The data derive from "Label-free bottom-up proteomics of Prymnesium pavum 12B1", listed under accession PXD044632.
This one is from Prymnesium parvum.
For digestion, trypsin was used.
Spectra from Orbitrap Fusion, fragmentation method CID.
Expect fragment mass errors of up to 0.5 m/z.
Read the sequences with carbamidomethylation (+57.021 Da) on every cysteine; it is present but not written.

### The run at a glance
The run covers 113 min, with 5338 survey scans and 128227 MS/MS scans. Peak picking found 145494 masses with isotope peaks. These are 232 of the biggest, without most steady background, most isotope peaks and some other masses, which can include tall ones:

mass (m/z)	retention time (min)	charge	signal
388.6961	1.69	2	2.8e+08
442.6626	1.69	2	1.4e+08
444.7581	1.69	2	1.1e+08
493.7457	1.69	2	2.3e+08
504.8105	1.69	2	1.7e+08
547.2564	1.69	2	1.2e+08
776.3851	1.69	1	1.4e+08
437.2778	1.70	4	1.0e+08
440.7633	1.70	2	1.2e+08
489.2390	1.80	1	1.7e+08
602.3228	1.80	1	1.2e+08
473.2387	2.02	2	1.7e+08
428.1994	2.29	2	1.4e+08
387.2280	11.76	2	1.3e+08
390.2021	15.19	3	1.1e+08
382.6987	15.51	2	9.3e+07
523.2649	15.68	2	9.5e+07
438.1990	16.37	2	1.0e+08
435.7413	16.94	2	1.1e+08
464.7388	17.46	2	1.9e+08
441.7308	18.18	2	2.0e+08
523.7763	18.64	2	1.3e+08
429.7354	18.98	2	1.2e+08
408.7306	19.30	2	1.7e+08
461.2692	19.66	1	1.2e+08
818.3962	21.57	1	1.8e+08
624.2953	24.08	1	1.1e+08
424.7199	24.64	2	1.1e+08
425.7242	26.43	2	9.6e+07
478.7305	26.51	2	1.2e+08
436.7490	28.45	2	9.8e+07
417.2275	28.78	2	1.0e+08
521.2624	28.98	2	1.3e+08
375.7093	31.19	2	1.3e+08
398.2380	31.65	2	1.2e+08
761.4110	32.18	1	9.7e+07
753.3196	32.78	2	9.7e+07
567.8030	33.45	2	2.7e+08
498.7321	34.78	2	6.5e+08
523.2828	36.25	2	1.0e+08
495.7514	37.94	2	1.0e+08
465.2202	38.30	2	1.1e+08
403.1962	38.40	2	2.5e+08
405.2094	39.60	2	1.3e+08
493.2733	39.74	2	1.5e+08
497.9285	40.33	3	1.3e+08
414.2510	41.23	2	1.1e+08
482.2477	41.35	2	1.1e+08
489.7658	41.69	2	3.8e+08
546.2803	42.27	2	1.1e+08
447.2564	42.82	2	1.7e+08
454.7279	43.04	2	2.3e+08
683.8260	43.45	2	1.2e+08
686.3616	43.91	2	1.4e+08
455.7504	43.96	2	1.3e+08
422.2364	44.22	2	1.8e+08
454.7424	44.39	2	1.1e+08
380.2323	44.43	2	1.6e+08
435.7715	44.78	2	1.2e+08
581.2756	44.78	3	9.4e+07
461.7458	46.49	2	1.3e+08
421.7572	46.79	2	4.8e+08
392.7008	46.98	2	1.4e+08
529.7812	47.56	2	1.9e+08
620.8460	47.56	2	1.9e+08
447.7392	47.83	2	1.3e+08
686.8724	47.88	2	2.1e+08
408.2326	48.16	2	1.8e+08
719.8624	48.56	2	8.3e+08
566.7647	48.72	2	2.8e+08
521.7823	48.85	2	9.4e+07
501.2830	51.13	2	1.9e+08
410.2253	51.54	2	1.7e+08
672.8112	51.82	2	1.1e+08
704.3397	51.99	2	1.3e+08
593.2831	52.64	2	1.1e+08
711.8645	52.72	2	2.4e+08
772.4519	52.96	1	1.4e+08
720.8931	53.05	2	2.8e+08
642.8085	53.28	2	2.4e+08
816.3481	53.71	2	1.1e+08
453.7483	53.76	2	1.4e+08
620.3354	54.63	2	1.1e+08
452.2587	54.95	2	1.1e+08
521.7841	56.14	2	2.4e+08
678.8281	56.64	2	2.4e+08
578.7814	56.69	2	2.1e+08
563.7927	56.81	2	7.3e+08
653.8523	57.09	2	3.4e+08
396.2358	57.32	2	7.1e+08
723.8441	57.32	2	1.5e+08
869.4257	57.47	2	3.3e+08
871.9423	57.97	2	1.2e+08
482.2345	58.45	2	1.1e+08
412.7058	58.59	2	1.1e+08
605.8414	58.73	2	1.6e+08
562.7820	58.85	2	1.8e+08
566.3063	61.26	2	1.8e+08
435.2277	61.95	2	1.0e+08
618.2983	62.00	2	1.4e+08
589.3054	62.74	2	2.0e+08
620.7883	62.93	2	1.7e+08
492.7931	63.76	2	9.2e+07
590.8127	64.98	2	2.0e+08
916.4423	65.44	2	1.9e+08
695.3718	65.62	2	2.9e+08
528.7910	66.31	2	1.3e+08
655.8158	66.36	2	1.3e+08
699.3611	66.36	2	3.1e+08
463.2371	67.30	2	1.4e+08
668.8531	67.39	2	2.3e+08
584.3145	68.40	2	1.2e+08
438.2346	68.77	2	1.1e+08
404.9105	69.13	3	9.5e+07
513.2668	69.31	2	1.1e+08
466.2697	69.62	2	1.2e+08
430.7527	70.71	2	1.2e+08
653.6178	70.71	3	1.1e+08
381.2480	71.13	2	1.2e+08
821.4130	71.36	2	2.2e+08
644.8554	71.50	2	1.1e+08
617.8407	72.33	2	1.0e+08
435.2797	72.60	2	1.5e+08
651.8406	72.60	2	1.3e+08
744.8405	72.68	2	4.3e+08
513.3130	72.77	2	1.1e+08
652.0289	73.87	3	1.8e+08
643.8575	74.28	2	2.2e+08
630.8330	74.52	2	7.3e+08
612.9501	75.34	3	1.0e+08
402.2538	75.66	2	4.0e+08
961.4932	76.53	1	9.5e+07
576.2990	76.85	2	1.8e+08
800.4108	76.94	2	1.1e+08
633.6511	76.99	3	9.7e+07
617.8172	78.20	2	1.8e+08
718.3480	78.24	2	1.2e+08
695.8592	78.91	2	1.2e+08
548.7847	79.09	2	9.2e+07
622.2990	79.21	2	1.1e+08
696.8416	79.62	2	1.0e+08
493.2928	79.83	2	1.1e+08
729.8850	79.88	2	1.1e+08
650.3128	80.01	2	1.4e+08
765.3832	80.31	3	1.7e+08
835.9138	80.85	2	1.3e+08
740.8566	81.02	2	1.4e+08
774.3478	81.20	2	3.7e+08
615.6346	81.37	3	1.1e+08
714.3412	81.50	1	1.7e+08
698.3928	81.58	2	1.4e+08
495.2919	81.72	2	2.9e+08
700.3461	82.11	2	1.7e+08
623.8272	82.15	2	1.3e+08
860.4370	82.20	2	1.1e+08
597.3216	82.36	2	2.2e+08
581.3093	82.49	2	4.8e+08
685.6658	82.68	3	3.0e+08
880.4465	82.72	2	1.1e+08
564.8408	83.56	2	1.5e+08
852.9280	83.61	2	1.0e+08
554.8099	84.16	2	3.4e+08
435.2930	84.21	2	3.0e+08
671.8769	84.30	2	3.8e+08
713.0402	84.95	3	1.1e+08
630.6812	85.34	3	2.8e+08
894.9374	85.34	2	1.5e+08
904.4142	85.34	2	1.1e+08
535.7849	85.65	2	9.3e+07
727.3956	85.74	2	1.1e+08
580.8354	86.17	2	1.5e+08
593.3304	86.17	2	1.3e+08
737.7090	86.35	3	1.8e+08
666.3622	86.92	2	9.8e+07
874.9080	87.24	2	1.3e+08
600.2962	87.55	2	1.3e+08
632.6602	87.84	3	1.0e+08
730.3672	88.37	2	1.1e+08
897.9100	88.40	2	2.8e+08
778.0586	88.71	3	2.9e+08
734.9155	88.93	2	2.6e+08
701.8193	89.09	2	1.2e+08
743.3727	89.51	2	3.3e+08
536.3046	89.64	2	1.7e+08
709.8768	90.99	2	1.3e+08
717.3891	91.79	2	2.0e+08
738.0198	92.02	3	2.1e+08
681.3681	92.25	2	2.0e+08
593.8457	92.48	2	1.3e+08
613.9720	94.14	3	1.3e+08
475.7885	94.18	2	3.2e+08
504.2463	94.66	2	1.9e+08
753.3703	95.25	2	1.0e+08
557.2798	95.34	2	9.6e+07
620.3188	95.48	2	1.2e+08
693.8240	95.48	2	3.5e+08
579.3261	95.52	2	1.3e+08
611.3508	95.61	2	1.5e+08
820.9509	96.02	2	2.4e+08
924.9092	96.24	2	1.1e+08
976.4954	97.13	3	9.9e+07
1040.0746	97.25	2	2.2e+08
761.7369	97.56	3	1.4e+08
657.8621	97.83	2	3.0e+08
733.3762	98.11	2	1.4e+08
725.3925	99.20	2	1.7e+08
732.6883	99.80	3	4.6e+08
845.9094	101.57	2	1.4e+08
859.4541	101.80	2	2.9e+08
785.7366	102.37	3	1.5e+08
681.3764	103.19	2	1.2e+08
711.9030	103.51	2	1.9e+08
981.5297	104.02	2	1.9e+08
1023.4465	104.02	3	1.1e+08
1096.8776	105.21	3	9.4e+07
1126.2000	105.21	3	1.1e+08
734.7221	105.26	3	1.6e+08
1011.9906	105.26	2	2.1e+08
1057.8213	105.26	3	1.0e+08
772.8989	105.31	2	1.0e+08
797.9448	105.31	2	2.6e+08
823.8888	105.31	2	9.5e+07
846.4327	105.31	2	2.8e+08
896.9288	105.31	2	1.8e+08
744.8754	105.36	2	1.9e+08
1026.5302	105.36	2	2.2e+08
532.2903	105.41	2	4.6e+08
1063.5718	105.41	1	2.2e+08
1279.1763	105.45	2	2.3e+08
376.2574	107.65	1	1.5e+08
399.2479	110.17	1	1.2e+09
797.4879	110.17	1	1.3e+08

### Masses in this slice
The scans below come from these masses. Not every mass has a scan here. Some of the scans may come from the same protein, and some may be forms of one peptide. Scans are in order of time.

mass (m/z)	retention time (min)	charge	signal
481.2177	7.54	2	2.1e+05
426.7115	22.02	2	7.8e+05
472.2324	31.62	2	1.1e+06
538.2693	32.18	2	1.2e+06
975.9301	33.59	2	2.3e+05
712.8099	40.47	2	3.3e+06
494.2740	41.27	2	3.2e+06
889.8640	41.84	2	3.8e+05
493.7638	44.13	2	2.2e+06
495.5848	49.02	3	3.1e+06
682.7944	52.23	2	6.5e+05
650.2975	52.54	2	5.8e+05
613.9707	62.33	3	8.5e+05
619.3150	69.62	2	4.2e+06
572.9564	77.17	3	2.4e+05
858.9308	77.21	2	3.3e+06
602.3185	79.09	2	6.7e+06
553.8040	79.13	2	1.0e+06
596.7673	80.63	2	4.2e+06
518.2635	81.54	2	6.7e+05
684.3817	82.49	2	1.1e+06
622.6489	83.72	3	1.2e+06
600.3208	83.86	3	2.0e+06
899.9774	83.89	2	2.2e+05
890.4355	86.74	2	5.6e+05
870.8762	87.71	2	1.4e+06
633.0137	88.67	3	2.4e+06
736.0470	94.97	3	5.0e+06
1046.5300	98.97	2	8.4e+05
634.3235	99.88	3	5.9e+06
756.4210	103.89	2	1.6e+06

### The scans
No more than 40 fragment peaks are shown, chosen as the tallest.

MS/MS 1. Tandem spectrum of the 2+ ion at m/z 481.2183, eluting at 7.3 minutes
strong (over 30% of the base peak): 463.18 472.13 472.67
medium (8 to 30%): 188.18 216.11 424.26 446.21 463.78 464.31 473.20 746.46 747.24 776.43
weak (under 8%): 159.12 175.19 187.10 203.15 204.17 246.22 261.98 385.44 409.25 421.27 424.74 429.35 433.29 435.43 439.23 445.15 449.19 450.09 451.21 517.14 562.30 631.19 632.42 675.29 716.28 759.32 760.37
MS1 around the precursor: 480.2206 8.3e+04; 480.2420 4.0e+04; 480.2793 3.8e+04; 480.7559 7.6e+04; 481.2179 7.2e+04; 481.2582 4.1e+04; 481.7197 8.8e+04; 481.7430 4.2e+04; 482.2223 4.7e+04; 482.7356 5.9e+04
Fragment ions:
prec-H2O++	472.13
y7	746.46
y4	446.21
y8++	424.26
b2	216.11
a2	188.18
a8	759.32
y5	517.14
b4	445.15
y1	175.19
y6	632.42
b6	631.19
Candidate peptides:
  NTNDADVGR, probability 99%

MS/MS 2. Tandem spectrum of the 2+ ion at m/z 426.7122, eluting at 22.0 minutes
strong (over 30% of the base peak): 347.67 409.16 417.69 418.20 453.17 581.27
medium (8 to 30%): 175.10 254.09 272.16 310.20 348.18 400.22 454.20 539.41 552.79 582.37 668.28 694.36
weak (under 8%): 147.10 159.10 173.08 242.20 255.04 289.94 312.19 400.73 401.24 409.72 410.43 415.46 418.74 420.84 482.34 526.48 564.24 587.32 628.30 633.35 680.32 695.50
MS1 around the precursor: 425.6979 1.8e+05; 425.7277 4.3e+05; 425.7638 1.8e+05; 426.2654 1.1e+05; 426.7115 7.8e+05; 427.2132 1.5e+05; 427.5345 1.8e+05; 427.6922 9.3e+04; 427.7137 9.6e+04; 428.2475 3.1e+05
Fragment ions:
prec-H2O++	418.20
y4	581.27
y5++	347.67
y3	453.17
b3-H2O	254.09
b4	400.22
y5	694.36
y4 isotope	582.37
y3 isotope	454.20
b3	272.16
y1	175.10
b2	159.10
y4-NH3	564.24
y5 isotope	695.50
Candidate peptides:
  GTIQYDR, probability 99%

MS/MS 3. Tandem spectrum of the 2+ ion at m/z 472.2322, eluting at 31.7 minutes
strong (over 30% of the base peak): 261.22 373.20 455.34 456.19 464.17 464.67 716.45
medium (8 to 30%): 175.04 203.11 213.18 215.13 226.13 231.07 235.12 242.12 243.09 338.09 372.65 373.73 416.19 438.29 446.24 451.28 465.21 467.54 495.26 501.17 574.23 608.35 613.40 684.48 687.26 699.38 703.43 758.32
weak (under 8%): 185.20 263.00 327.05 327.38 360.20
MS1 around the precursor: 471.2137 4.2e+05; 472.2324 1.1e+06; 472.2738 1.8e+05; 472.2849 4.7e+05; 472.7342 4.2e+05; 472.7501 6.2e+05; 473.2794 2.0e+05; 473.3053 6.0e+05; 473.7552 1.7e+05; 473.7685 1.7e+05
Fragment ions: none
Candidate peptides: not identified

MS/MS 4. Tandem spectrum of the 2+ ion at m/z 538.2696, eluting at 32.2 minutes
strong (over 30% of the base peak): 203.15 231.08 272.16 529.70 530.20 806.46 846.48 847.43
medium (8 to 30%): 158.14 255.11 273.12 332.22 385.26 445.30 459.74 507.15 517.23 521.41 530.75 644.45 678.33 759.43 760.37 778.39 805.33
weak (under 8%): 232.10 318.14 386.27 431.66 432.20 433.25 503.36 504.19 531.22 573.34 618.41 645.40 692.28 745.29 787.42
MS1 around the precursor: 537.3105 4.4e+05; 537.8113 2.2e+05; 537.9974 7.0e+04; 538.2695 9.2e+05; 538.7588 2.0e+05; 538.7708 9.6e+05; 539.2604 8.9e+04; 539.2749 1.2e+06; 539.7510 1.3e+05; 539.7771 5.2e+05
Fragment ions:
y8	846.48
y8 isotope	847.43
prec-H2O++	529.70
y2	272.16
prec-NH3++	530.20
y2-NH3	255.11
y6	644.45
y7	759.43
y1-NH3	158.14
y9++	459.74
y3	385.26
b5	432.20
b9-NH3	787.42
Candidate peptides:
  SAASDTSALPR, probability 99%

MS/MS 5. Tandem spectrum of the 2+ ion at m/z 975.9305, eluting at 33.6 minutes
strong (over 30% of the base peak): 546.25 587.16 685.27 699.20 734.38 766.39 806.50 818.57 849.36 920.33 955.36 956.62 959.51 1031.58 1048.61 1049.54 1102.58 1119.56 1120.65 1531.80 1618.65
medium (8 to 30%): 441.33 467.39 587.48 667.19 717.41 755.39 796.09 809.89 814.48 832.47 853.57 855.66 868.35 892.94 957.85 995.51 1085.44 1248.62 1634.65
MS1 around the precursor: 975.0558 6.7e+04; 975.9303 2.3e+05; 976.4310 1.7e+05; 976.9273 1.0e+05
Fragment ions:
y13	1119.56
y9	849.36
y17++	766.39
y10	920.33
y13 isotope	1120.65
y12	1048.61
y17	1531.80
y6	546.25
y18	1618.65
y8	734.38
b8-H2O	685.27
b13	1102.58
b12	1031.58
y12 isotope	1049.54
b9-H2O	814.48
y14	1248.62
b9	832.47
y8-NH3	717.41
b19	1634.65
y18++	809.89
y19++	853.57
Candidate peptides:
  ASSSSPDAEAAGADTSGTAAAR, probability 99%

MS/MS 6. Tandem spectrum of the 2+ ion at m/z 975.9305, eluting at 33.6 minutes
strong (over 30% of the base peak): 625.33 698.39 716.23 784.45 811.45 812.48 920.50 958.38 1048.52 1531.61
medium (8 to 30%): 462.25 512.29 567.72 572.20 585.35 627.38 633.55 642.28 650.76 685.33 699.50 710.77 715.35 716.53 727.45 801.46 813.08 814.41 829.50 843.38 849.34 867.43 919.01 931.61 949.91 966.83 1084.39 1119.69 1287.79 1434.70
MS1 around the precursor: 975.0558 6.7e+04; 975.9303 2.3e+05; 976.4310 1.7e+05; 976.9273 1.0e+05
The same precursor as scan 5 and at about the same time. Shared peaks include that scan's y9, y10, y12, y13 and y17.
Fragment ions:
y12	1048.52
y17	1531.61
y10	920.50
y9	849.34
y13	1119.69
y7	633.55
y8-H2O	716.53
prec-H2O++	966.83
y21-H2O++	931.61
y16	1434.70
b13-H2O	1084.39
b9-H2O	814.41
b8-H2O	685.33
Candidate peptides:
  ASSSSPDAEAAGADTSGTAAAR, probability 90%

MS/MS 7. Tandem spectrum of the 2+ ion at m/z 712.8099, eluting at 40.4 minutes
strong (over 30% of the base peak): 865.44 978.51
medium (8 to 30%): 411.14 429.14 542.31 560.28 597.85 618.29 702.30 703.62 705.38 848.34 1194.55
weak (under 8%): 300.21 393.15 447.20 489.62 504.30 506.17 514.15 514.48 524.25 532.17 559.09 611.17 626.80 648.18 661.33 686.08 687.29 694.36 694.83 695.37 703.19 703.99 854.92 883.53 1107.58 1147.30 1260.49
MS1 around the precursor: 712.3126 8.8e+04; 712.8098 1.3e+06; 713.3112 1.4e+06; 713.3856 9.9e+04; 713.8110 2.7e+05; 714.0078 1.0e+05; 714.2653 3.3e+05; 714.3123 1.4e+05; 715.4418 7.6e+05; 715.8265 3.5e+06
Fragment ions:
y7	865.44
y8	978.51
y6	705.38
b5-H2O	542.31
b4-H2O	429.14
prec-H2O++	703.62
y10	1194.55
y7-NH3	848.34
y5	618.29
b5	560.28
b6-H2O	702.30
y10++	597.85
b4	447.20
y4	504.30
y9	1107.58
b6-H2O isotope	703.19
b11-H2O	1260.49
b3-H2O	300.21
Candidate peptides:
  ETSEICSNDELK, probability 99%

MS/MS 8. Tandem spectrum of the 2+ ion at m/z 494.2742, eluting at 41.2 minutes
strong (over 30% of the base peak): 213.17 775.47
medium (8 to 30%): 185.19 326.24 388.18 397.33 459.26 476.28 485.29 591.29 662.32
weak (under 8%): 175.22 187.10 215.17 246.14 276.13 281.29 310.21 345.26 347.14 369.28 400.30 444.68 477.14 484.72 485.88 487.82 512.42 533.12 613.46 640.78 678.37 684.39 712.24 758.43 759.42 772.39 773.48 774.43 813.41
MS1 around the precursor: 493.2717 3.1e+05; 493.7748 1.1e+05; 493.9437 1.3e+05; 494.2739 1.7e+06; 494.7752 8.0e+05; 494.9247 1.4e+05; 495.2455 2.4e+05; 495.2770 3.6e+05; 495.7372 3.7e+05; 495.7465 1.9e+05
Fragment ions:
y7	775.47
b2	213.17
y6	662.32
a2	185.19
y4-NH3	459.26
y5	591.29
prec-H2O++	485.29
b3	326.24
y4	476.28
y7++	388.18
b4	397.33
y2	276.13
y4 isotope	477.14
y3	347.14
b5	512.42
y8++	444.68
y1	175.22
a7	684.39
b8	813.41
Candidate peptides:
  VILADEATR, probability 99%

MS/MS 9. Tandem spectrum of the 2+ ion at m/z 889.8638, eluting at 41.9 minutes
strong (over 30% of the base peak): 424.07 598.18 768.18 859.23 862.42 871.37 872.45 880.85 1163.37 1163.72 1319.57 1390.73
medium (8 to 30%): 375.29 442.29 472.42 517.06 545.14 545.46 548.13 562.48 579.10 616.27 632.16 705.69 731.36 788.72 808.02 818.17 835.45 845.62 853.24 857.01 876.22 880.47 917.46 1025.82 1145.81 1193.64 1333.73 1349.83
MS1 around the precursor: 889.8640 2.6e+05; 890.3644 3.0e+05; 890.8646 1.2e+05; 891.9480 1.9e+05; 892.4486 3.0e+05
Fragment ions:
y11	1163.37
y13	1319.57
y8	862.42
b7-H2O	598.18
y14	1390.73
prec-H2O++	880.85
y3	375.29
b6	517.06
b14	1333.73
b10	917.46
y16++	818.17
b5-H2O	442.29
y6 or y12++	632.16
y5	545.46
b7	616.27
b8	731.36
Candidate peptides:
  GSDEAGVDGEDDSVAAER, probability 99%

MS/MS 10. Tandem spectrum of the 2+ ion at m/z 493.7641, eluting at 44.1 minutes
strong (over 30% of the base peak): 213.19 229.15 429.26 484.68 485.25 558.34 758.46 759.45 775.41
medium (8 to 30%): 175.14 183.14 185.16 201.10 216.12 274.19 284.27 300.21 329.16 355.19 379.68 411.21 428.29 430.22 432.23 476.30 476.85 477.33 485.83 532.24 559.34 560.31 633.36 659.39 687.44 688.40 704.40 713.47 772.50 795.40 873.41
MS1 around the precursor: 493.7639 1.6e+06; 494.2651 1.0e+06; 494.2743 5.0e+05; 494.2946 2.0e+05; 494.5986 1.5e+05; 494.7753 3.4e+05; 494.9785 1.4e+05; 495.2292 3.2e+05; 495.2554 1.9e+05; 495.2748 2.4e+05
Fragment ions:
prec-H2O++	485.25
y7	758.46
y5	558.34
b2	229.15
y7 isotope	759.45
b4	429.26
y6	687.44
y2	274.19
y5 isotope	559.34
a2	201.10
y1	175.14
b3	300.21
y7++	379.68
b4-H2O	411.21
y8	873.41
b7	713.47
y6 isotope	688.40
b4 isotope	430.22
b8-NH3	795.40
Candidate peptides:
  LDAEGNLVR, probability 99%

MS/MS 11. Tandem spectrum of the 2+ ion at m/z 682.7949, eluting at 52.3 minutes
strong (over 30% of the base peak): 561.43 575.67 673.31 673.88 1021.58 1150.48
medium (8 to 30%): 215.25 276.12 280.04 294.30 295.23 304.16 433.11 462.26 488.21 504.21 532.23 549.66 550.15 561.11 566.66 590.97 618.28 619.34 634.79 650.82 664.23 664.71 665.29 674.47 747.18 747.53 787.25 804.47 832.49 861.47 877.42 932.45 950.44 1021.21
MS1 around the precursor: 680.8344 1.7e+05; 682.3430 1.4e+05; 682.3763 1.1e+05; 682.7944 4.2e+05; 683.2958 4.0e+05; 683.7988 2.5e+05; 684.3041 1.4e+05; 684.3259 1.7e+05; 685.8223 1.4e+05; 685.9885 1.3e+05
Fragment ions:
prec-H2O++	673.88
y8++	575.67
y8	1150.48
y7	1021.58
y4	561.43
y6	861.47
y3	433.11
b7	932.45
b4	504.21
b6	804.47
b5	618.28
b6-NH3	787.25
b2	215.25
y2	304.16
y5	747.18
Candidate peptides:
  TLECNWQEER, probability 99%

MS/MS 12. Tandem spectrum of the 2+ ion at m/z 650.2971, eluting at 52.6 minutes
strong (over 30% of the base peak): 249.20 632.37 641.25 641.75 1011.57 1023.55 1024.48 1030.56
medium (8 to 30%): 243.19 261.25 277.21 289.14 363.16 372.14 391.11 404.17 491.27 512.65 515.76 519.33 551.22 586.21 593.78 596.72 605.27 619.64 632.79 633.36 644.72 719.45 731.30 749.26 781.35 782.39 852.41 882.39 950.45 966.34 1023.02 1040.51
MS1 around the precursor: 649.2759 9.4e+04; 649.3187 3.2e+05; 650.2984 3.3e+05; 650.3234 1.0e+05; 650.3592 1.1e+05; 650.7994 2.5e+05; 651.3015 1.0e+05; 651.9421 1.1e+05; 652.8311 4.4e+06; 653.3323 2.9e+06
Fragment ions:
y10	1023.55
prec-H2O++	641.75
y10 isotope	1024.48
a2	249.20
b10	1011.57
b6	519.33
y2	289.14
y6	781.35
y3	404.17
y4	551.22
b2	277.21
b4	391.11
b8-H2O	731.30
b8	749.26
a4	363.16
y9	966.34
y7	852.41
y11++	593.78
Candidate peptides:
  LYGGGAETFDNR, probability 99%

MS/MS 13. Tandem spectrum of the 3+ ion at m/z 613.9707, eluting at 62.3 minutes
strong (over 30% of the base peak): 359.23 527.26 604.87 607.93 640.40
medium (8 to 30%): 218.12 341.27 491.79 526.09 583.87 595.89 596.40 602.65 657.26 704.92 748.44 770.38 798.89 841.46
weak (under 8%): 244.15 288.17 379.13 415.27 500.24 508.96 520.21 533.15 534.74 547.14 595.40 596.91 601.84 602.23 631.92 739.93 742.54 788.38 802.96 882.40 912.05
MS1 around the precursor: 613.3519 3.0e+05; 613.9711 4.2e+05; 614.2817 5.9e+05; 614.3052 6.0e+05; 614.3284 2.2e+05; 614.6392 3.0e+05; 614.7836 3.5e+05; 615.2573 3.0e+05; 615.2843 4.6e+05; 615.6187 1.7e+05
Fragment ions:
prec-H2O+++	607.93
y12++	640.40
y11++	583.87
y9++	491.79
b6-NH3	657.26
y14++	748.44
b7-NH3 or y7-H2O	770.38
y2	218.12
y15++	798.89
y13++	704.92
b15-H2O++	802.96
b4-NH3	415.27
b2	244.15
y7	788.38
Candidate peptides:
  QDTSELLAGHQAELEAK, probability 99%

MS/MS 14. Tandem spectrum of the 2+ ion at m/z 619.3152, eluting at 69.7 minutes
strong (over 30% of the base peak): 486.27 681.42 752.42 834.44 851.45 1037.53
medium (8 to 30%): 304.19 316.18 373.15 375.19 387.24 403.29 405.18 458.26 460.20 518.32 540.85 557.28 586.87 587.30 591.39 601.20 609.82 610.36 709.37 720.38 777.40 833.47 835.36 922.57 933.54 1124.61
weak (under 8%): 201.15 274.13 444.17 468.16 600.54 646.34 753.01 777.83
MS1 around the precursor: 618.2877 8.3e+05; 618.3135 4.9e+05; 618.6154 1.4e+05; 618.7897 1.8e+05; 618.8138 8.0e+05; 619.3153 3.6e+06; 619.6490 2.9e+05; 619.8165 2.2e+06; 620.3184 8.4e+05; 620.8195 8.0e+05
Fragment ions:
y6	752.42
y5	681.42
b5	486.27
y7	851.45
y7-NH3	834.44
y9	1037.53
b4	387.24
prec-H2O++	610.36
y4	518.32
b6	557.28
y3	405.18
b8	833.47
y10	1124.61
b7	720.38
a5	458.26
y8	922.57
y7-NH3 isotope	835.36
b3	316.18
b2	201.15
b5-H2O	468.16
Candidate peptides:
  ISDAVAYIEEK, probability 99%

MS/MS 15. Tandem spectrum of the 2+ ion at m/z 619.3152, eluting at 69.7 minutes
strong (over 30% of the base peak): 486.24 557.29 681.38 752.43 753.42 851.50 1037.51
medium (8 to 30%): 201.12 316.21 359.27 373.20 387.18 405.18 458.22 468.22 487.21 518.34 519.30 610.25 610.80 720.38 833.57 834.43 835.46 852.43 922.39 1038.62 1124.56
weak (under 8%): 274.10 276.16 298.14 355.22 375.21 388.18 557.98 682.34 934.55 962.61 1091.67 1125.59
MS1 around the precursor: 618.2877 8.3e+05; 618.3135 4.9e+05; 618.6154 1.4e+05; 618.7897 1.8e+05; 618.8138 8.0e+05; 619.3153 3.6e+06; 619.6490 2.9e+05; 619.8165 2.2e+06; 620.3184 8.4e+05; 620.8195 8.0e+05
Same precursor as scan 14 and at about the same time. The peaks in common include scan 14's y3, y4, y5, y6, y7, y8, y9 and y10.
Fragment ions:
y6	752.43
b5	486.24
y5	681.38
y7	851.50
y6 isotope	753.42
b6	557.29
y9	1037.51
b4	387.18
y3	405.18
prec-H2O++	610.25
y9 isotope	1038.62
y7 isotope	852.43
y10	1124.56
y4	518.34
y7-NH3	834.43
b3	316.21
b8	833.57
b5-H2O	468.22
y8	922.39
b7	720.38
a4	359.27
b2	201.12
b5 isotope	487.21
y10 isotope	1125.59
y5 isotope	682.34
b10	1091.67
y2	276.16
a9	934.55
b9	962.61
b3-H2O	298.14
Candidate peptides:
  ISDAVAYIEEK, probability 99%

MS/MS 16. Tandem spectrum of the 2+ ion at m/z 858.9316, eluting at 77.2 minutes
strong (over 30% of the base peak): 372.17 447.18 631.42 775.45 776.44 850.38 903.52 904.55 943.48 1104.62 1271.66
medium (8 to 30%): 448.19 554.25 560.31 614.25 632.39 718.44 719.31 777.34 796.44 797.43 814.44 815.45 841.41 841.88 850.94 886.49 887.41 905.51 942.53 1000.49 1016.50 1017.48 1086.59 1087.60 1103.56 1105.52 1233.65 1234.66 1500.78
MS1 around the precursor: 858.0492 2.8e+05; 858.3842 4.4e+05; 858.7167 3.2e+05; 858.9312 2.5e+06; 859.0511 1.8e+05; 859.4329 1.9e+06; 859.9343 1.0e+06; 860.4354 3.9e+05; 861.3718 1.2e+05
Fragment ions:
y8	775.45
y9	903.52
y4	447.18
prec-H2O++	850.38
y6	631.42
b3	372.17
b8	942.53
y5	560.31
b7	814.44
y11	1103.56
b7-H2O	796.44
y7	718.44
y9-NH3	886.49
y4 isotope	448.19
b5	614.25
y10	1016.50
b10	1086.59
Candidate peptides:
  IEELESLQGSAINDAK, probability 99%

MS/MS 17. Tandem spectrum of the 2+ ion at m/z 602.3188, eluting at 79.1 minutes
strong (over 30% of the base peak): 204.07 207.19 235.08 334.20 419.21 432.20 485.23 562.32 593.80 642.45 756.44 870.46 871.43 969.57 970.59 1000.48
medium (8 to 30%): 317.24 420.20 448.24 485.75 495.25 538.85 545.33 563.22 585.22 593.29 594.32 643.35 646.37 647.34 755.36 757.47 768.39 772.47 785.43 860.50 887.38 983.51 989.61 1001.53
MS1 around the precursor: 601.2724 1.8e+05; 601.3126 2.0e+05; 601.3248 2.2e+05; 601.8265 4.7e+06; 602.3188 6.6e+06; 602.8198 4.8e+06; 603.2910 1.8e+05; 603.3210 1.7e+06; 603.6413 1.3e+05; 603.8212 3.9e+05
Fragment ions:
y8	870.46
y9	969.57
y6	642.45
a2	207.19
b2	235.08
y7	756.44
y4	432.20
y9++	485.23
y2	204.07
b5	562.32
prec-H2O++	593.80
b3	334.20
b9	1000.48
y9 isotope	970.59
y8 isotope	871.43
y3	317.24
b8	887.38
y5	545.33
b4	448.24
y6 isotope	643.35
b9-NH3	983.51
b7	772.47
y7 isotope	757.47
b7-NH3	755.36
b9 isotope	1001.53
b5 isotope	563.22
Candidate peptides:
  SFVNNPIDLGK, probability 99%

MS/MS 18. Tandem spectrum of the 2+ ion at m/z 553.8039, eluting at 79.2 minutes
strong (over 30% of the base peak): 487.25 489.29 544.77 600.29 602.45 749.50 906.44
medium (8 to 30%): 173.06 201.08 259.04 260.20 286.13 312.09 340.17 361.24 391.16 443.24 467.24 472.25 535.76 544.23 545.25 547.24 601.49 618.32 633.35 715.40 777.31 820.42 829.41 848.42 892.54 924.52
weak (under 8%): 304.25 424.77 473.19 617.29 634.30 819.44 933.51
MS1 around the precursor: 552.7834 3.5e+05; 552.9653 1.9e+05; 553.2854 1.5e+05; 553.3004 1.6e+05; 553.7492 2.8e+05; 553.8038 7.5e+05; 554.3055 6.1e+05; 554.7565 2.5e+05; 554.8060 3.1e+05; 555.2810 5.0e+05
Fragment ions:
prec-H2O++	544.77
y4	489.29
y5	602.45
y6	749.50
b5-H2O	600.29
b4-H2O	487.25
y3	361.24
b3-H2O	340.17
b7-H2O	829.41
y7	848.42
y4-NH3	472.25
y2	260.20
b5	618.32
b2	259.04
b5-H2O isotope	601.49
y7++	424.77
a7	819.44
Candidate peptides:
  EEVFLQTLK, probability 99%

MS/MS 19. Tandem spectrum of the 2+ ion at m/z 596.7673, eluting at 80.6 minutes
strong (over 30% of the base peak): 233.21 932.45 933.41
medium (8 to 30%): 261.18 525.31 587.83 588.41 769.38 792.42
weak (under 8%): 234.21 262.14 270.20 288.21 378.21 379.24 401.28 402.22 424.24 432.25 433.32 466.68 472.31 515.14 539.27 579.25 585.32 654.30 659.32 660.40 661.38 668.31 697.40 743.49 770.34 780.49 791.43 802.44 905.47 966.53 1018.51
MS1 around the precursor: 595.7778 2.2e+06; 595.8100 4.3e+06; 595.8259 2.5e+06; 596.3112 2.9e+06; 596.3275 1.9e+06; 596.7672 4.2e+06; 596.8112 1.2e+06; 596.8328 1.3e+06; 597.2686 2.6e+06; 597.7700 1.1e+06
Fragment ions:
y7	932.45
y7 isotope	933.41
a2	233.21
b2	261.18
prec-H2O++	587.83
y6	769.38
y4	525.31
y6 isotope	770.34
b3	424.24
y5	654.30
y3	378.21
b4	539.27
b5	668.31
a8	1018.51
y7++	466.68
Candidate peptides:
  FIYDEFCAK, probability 99%

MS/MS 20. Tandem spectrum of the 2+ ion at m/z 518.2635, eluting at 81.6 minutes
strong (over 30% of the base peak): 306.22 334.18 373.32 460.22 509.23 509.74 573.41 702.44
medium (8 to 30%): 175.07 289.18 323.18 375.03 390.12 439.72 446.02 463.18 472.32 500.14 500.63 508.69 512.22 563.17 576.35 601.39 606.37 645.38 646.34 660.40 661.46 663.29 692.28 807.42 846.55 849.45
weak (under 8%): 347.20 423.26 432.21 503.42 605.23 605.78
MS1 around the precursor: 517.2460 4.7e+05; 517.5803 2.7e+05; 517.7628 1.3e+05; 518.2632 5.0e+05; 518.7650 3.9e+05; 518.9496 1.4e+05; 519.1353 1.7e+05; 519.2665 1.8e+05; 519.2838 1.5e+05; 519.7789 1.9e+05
Fragment ions:
prec-H2O++	509.74
y6	702.44
y4	460.22
b2	334.18
a2	306.22
y3	373.32
y5	573.41
b3	463.18
b4	576.35
b5-H2O	645.38
b5	663.29
y7	849.45
y1	175.07
Candidate peptides:
  WFELSPTR, probability 99%

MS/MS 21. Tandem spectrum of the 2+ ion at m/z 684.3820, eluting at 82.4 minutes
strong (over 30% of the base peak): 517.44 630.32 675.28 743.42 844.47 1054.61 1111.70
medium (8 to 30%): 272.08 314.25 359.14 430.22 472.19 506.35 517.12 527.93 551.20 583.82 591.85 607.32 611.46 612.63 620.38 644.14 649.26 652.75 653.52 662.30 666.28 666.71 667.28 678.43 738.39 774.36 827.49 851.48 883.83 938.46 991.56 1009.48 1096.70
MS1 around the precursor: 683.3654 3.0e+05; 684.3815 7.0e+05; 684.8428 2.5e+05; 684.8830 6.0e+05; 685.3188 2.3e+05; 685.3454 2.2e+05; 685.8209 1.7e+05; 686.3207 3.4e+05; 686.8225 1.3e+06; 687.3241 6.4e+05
Fragment ions:
prec-H2O++	675.28
y10	1054.61
y8	844.47
y11	1111.70
y5	517.44
y6	630.32
y7	743.42
y8-NH3	827.49
y4	430.22
y3	359.14
b8-H2O	607.32
b12	1009.48
b11	938.46
b7-H2O	506.35
b5	314.25
b10	851.48
y10++	527.93
b13	1096.70
y12++	591.85
y13++	620.38
y2	272.08
b9	738.39
b12-H2O	991.56
Candidate peptides:
  GAGAGPITLLSASPR, probability 99%

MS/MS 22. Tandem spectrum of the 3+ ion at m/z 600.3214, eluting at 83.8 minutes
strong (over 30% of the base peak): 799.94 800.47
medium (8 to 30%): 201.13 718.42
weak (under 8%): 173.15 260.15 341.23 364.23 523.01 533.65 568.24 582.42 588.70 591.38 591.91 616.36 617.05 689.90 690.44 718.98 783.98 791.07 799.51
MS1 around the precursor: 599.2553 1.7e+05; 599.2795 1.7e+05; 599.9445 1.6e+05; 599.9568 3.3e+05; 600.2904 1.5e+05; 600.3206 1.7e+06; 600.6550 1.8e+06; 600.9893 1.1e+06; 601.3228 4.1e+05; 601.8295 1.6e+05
Fragment ions:
y15++	799.94
b2	201.13
y14++ or y7-H2O	718.42
y15+++	533.65
a2	173.15
y12++	616.36
y13++	689.90
b3	364.23
b5	568.24
Candidate peptides:
  TVYGFTAPLLTTSDGKK, probability 90%

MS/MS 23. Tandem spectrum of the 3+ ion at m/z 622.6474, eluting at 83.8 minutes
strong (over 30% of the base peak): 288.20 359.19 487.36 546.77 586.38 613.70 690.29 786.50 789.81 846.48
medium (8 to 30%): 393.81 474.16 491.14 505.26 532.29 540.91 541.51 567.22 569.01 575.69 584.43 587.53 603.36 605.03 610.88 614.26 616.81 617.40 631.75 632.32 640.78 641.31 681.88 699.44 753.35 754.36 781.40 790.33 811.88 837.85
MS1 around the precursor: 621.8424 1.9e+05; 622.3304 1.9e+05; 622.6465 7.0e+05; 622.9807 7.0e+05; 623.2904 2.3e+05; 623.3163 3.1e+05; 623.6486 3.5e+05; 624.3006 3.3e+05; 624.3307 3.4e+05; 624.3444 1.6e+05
Fragment ions:
y5	586.38
y4	487.36
y2	288.20
y7	786.50
b15++	789.81
b16++	846.48
y3	359.19
b13++	690.29
b10++	540.91
b14++	754.36
prec-H2O+++	616.81
y6	699.44
b12++	640.78
b11++ or y16+++	584.43
b12-H2O++	631.75
b9++	505.26
y7++	393.81
y5 isotope	587.53
y11++	603.36
y15++	811.88
Candidate peptides:
  DKTDNSANYASLVQAIR, probability 99%

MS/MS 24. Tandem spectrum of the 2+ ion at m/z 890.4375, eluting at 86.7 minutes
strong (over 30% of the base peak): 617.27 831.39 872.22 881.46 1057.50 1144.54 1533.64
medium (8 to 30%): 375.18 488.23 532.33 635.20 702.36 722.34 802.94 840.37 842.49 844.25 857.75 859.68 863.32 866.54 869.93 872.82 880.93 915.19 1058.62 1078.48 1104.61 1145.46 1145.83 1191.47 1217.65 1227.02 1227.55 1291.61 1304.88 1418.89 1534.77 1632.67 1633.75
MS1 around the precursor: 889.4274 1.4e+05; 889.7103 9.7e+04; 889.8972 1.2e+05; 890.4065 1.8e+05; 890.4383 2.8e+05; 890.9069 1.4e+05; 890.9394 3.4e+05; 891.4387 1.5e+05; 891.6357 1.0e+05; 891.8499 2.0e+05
Fragment ions:
prec-H2O++	881.46
y9	831.39
y6	532.33
y11	1104.61
y8	702.36
y13	1304.88
b14	1418.89
y12	1217.65
y17++	840.37
b10	1078.48
Candidate peptides:
  TADTSSLCLEAVGLSAGK, probability 99%

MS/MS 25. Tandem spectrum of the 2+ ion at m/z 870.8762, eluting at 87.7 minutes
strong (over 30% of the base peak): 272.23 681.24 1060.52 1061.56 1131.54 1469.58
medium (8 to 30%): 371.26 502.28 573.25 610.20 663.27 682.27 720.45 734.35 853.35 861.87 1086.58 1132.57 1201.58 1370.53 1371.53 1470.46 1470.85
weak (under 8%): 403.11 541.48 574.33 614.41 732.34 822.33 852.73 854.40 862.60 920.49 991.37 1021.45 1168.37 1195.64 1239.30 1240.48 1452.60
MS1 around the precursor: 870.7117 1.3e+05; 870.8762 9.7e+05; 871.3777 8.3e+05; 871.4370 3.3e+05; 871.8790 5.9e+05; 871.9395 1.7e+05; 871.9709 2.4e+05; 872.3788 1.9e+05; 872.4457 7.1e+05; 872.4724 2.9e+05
Fragment ions:
y9	1060.52
b6	681.24
y9 isotope	1061.56
b13	1469.58
y10	1131.54
y2	272.23
y3	371.26
b12	1370.53
b12 isotope	1371.53
b5	610.20
prec-H2O++	861.87
y10 isotope	1132.57
b6-H2O	663.27
b13 isotope	1470.46
y5	573.25
y6	720.45
b6 isotope	682.27
y4	502.28
b10	1168.37
y5 isotope	574.33
b13-NH3	1452.60
b9	1021.45
Candidate peptides:
  DYSDEAPDQFAMVPR, probability 99%

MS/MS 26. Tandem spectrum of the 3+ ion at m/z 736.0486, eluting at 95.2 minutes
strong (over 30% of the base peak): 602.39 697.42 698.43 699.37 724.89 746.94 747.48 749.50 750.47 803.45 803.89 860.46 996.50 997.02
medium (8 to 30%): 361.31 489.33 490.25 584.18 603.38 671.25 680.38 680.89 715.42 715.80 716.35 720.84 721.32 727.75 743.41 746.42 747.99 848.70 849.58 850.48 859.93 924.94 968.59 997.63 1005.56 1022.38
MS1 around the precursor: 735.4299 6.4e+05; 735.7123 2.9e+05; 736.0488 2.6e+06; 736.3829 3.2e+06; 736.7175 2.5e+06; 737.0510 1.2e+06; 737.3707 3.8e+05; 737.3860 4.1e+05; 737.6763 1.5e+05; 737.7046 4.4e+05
Relative to scan 18, the neutral mass is about 1099.53 Da heavier. The peaks in common include that scan's y3, y5, y6 and y7.
Fragment ions:
y6	749.50
y17++	996.50
y5	602.39
y12++	746.42
y4 or b5	489.33
b15++ or y14++	859.93
b7	715.42
y3	361.31
b13-NH3++ or b13-H2O++	720.84
y7	848.70
Candidate peptides:
  NTGSELLPCKEEVFLQTLK, probability 99%

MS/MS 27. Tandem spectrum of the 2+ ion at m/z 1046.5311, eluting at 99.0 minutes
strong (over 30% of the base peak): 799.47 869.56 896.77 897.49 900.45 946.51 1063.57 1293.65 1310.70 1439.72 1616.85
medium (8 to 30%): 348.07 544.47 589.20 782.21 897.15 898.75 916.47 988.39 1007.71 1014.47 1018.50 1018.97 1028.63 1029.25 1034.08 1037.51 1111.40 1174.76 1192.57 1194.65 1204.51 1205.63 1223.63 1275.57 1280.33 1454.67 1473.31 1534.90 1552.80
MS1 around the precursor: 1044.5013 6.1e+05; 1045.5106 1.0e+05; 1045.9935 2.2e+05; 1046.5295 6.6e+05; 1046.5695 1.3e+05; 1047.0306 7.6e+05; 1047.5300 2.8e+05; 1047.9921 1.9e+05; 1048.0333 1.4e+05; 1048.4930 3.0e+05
Fragment ions:
y8	799.47
y12	1310.70
y17++	946.51
y13	1439.72
y9	900.45
b14	1616.85
b11	1293.65
y10	1063.57
b8	869.56
y11-H2O	1205.63
y11	1223.63
b11-H2O	1275.57
b10	1192.57
prec-H2O++	1037.51
y4	348.07
y14	1552.80
Candidate peptides:
  LSPELLESCYTPIIQSGGK, probability 99%

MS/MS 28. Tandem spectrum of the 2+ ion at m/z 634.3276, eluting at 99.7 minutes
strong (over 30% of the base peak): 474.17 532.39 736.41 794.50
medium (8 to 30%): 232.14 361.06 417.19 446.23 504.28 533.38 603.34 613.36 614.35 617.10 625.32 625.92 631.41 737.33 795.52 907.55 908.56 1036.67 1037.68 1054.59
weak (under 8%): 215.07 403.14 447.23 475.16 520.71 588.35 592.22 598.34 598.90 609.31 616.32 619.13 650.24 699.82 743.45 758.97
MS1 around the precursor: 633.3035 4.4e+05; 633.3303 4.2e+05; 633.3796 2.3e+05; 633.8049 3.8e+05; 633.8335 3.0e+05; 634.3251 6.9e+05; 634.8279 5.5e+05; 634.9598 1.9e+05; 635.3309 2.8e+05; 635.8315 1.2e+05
Fragment ions:
b8	1036.67
y7	907.55
b3	361.06
y2	232.14
b8 isotope	1037.68
prec-H2O++	625.32
y2-NH3	215.07
y5	588.35
Candidate peptides:
  SICYRDLKGR, probability 65%
  other, probability 35%

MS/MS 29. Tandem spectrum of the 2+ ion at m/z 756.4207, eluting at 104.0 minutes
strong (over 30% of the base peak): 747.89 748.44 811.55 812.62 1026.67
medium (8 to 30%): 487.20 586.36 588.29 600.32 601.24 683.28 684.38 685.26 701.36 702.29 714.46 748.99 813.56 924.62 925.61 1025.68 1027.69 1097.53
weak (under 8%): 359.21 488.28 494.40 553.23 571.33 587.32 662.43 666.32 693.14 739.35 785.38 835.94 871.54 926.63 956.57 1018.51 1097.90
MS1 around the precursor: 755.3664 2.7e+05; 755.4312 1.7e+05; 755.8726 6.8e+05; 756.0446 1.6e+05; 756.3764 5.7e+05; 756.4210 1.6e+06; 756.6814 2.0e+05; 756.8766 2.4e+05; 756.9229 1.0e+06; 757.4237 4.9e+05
Fragment ions:
y7	811.55
b7-NH3	684.38
b7	701.36
b7-H2O	683.28
y8	924.62
b5	487.20
b7-NH3 isotope	685.26
y9	1025.68
y5	601.24
y6	714.46
b6	588.29
y3	359.21
b6-NH3	571.33
b5 isotope	488.28
Candidate peptides:
  TAENATLPLELLAR, probability 90%

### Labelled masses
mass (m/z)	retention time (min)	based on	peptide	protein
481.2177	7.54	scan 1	NTNDADVGR	Tyrosine--tRNA ligase (A0AB34K7N4)
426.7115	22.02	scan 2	GTIQYDR	YHYH domain-containing protein (A0AB34ICX0)
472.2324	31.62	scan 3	unknown	-
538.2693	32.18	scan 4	SAASDTSALPR	Tyrosine--tRNA ligase (A0AB34K7N4)
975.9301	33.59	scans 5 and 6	ASSSSPDAEAAGADTSGTAAAR	SAP domain-containing protein (A0AB34K7J8)
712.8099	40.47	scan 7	ETSEICSNDELK	Uncharacterized protein (A0AB34JJ75)
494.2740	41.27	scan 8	VILADEATR	Tyrosine--tRNA ligase (A0AB34K7N4)
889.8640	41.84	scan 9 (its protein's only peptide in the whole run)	GSDEAGVDGEDDSVAAER	ABC transporter domain-containing protein (A0AB34KAL6) (rests on one peptide)
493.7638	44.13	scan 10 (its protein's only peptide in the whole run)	LDAEGNLVR	L-type lectin-like domain-containing protein (A0AB34JZY5) (rests on one peptide)
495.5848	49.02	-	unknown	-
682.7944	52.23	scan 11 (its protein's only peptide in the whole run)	TLECNWQEER	Uncharacterized protein (A0AB34IY70) (rests on one peptide)
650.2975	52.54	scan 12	LYGGGAETFDNR	RNA polymerase Rpb4/RPC9 core domain-containing protein (A0AB34K1X1)
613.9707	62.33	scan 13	QDTSELLAGHQAELEAK	FACT complex subunit (A0AB34K595)
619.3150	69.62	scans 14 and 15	ISDAVAYIEEK	Uncharacterized protein (A0AB34JJ75)
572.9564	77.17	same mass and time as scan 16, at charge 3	IEELESLQGSAINDAK	Tyrosine--tRNA ligase (A0AB34K7N4)
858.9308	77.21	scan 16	IEELESLQGSAINDAK	Tyrosine--tRNA ligase (A0AB34K7N4)
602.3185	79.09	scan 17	SFVNNPIDLGK	Uncharacterized protein (A0AB34JJ75)
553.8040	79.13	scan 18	EEVFLQTLK	Uncharacterized protein (A0AB34JJ75)
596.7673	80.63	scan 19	FIYDEFCAK	Uncharacterized protein (A0AB34JJ75)
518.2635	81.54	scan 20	WFELSPTR	PH domain-containing protein (A0AB34IZU9)
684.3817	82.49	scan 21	GAGAGPITLLSASPR	Uncharacterized protein (A0AB34J4P2)
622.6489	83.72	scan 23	DKTDNSANYASLVQAIR	FACT complex subunit (A0AB34K595)
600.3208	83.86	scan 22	TVYGFTAPLLTTSDGKK	Tyrosine--tRNA ligase (A0AB34K7N4)
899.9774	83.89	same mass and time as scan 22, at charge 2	TVYGFTAPLLTTSDGKK	Tyrosine--tRNA ligase (A0AB34K7N4)
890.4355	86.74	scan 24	TADTSSLCLEAVGLSAGK	RNA polymerase Rpb4/RPC9 core domain-containing protein (A0AB34K1X1)
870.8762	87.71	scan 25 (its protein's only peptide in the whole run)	DYSDEAPDQFAMVPR	Nucleotide-diphospho-sugar transferase domain-containing protein (A0AB34IKW9) (rests on one peptide)
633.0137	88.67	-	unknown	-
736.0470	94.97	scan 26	NTGSELLPCKEEVFLQTLK	Uncharacterized protein (A0AB34JJ75)
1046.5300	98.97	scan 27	LSPELLESCYTPIIQSGGK	FACT complex subunit (A0AB34K595)
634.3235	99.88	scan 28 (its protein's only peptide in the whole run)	SICYRDLKGR (uncertain)	Non-specific serine/threonine protein kinase (A0AB34J3B5), if the peptide is right (rests on one peptide)
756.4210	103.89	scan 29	TAENATLPLELLAR	FACT complex subunit (A0AB34K595)

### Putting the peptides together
- Scans 1, 4, 8, 16 and 22: 5 peptides of Tyrosine--tRNA ligase (AB1Y20_001405, A0AB34K7N4). These scans cover residues 278-294, 321-329, 342-366 and 390-400 of its 480 residues.
- Scans 7, 14, 15, 17, 18, 19 and 26: 6 peptides of Uncharacterized protein (AB1Y20_022302, A0AB34JJ75). These scans cover residues 40-58, 69-79, 94-102 and 105-127 of its 138 residues.
- Scans 12 and 24: 2 peptides of RNA polymerase Rpb4/RPC9 core domain-containing protein (AB1Y20_015938, A0AB34K1X1). These scans cover residues 442-459 and 507-518 of its 647 residues.
- Scans 13, 23, 27 and 29: 4 peptides of FACT complex subunit (AB1Y20_009890, A0AB34K595). These scans cover residues 95-125, 234-252 and 468-484 of its 1071 residues.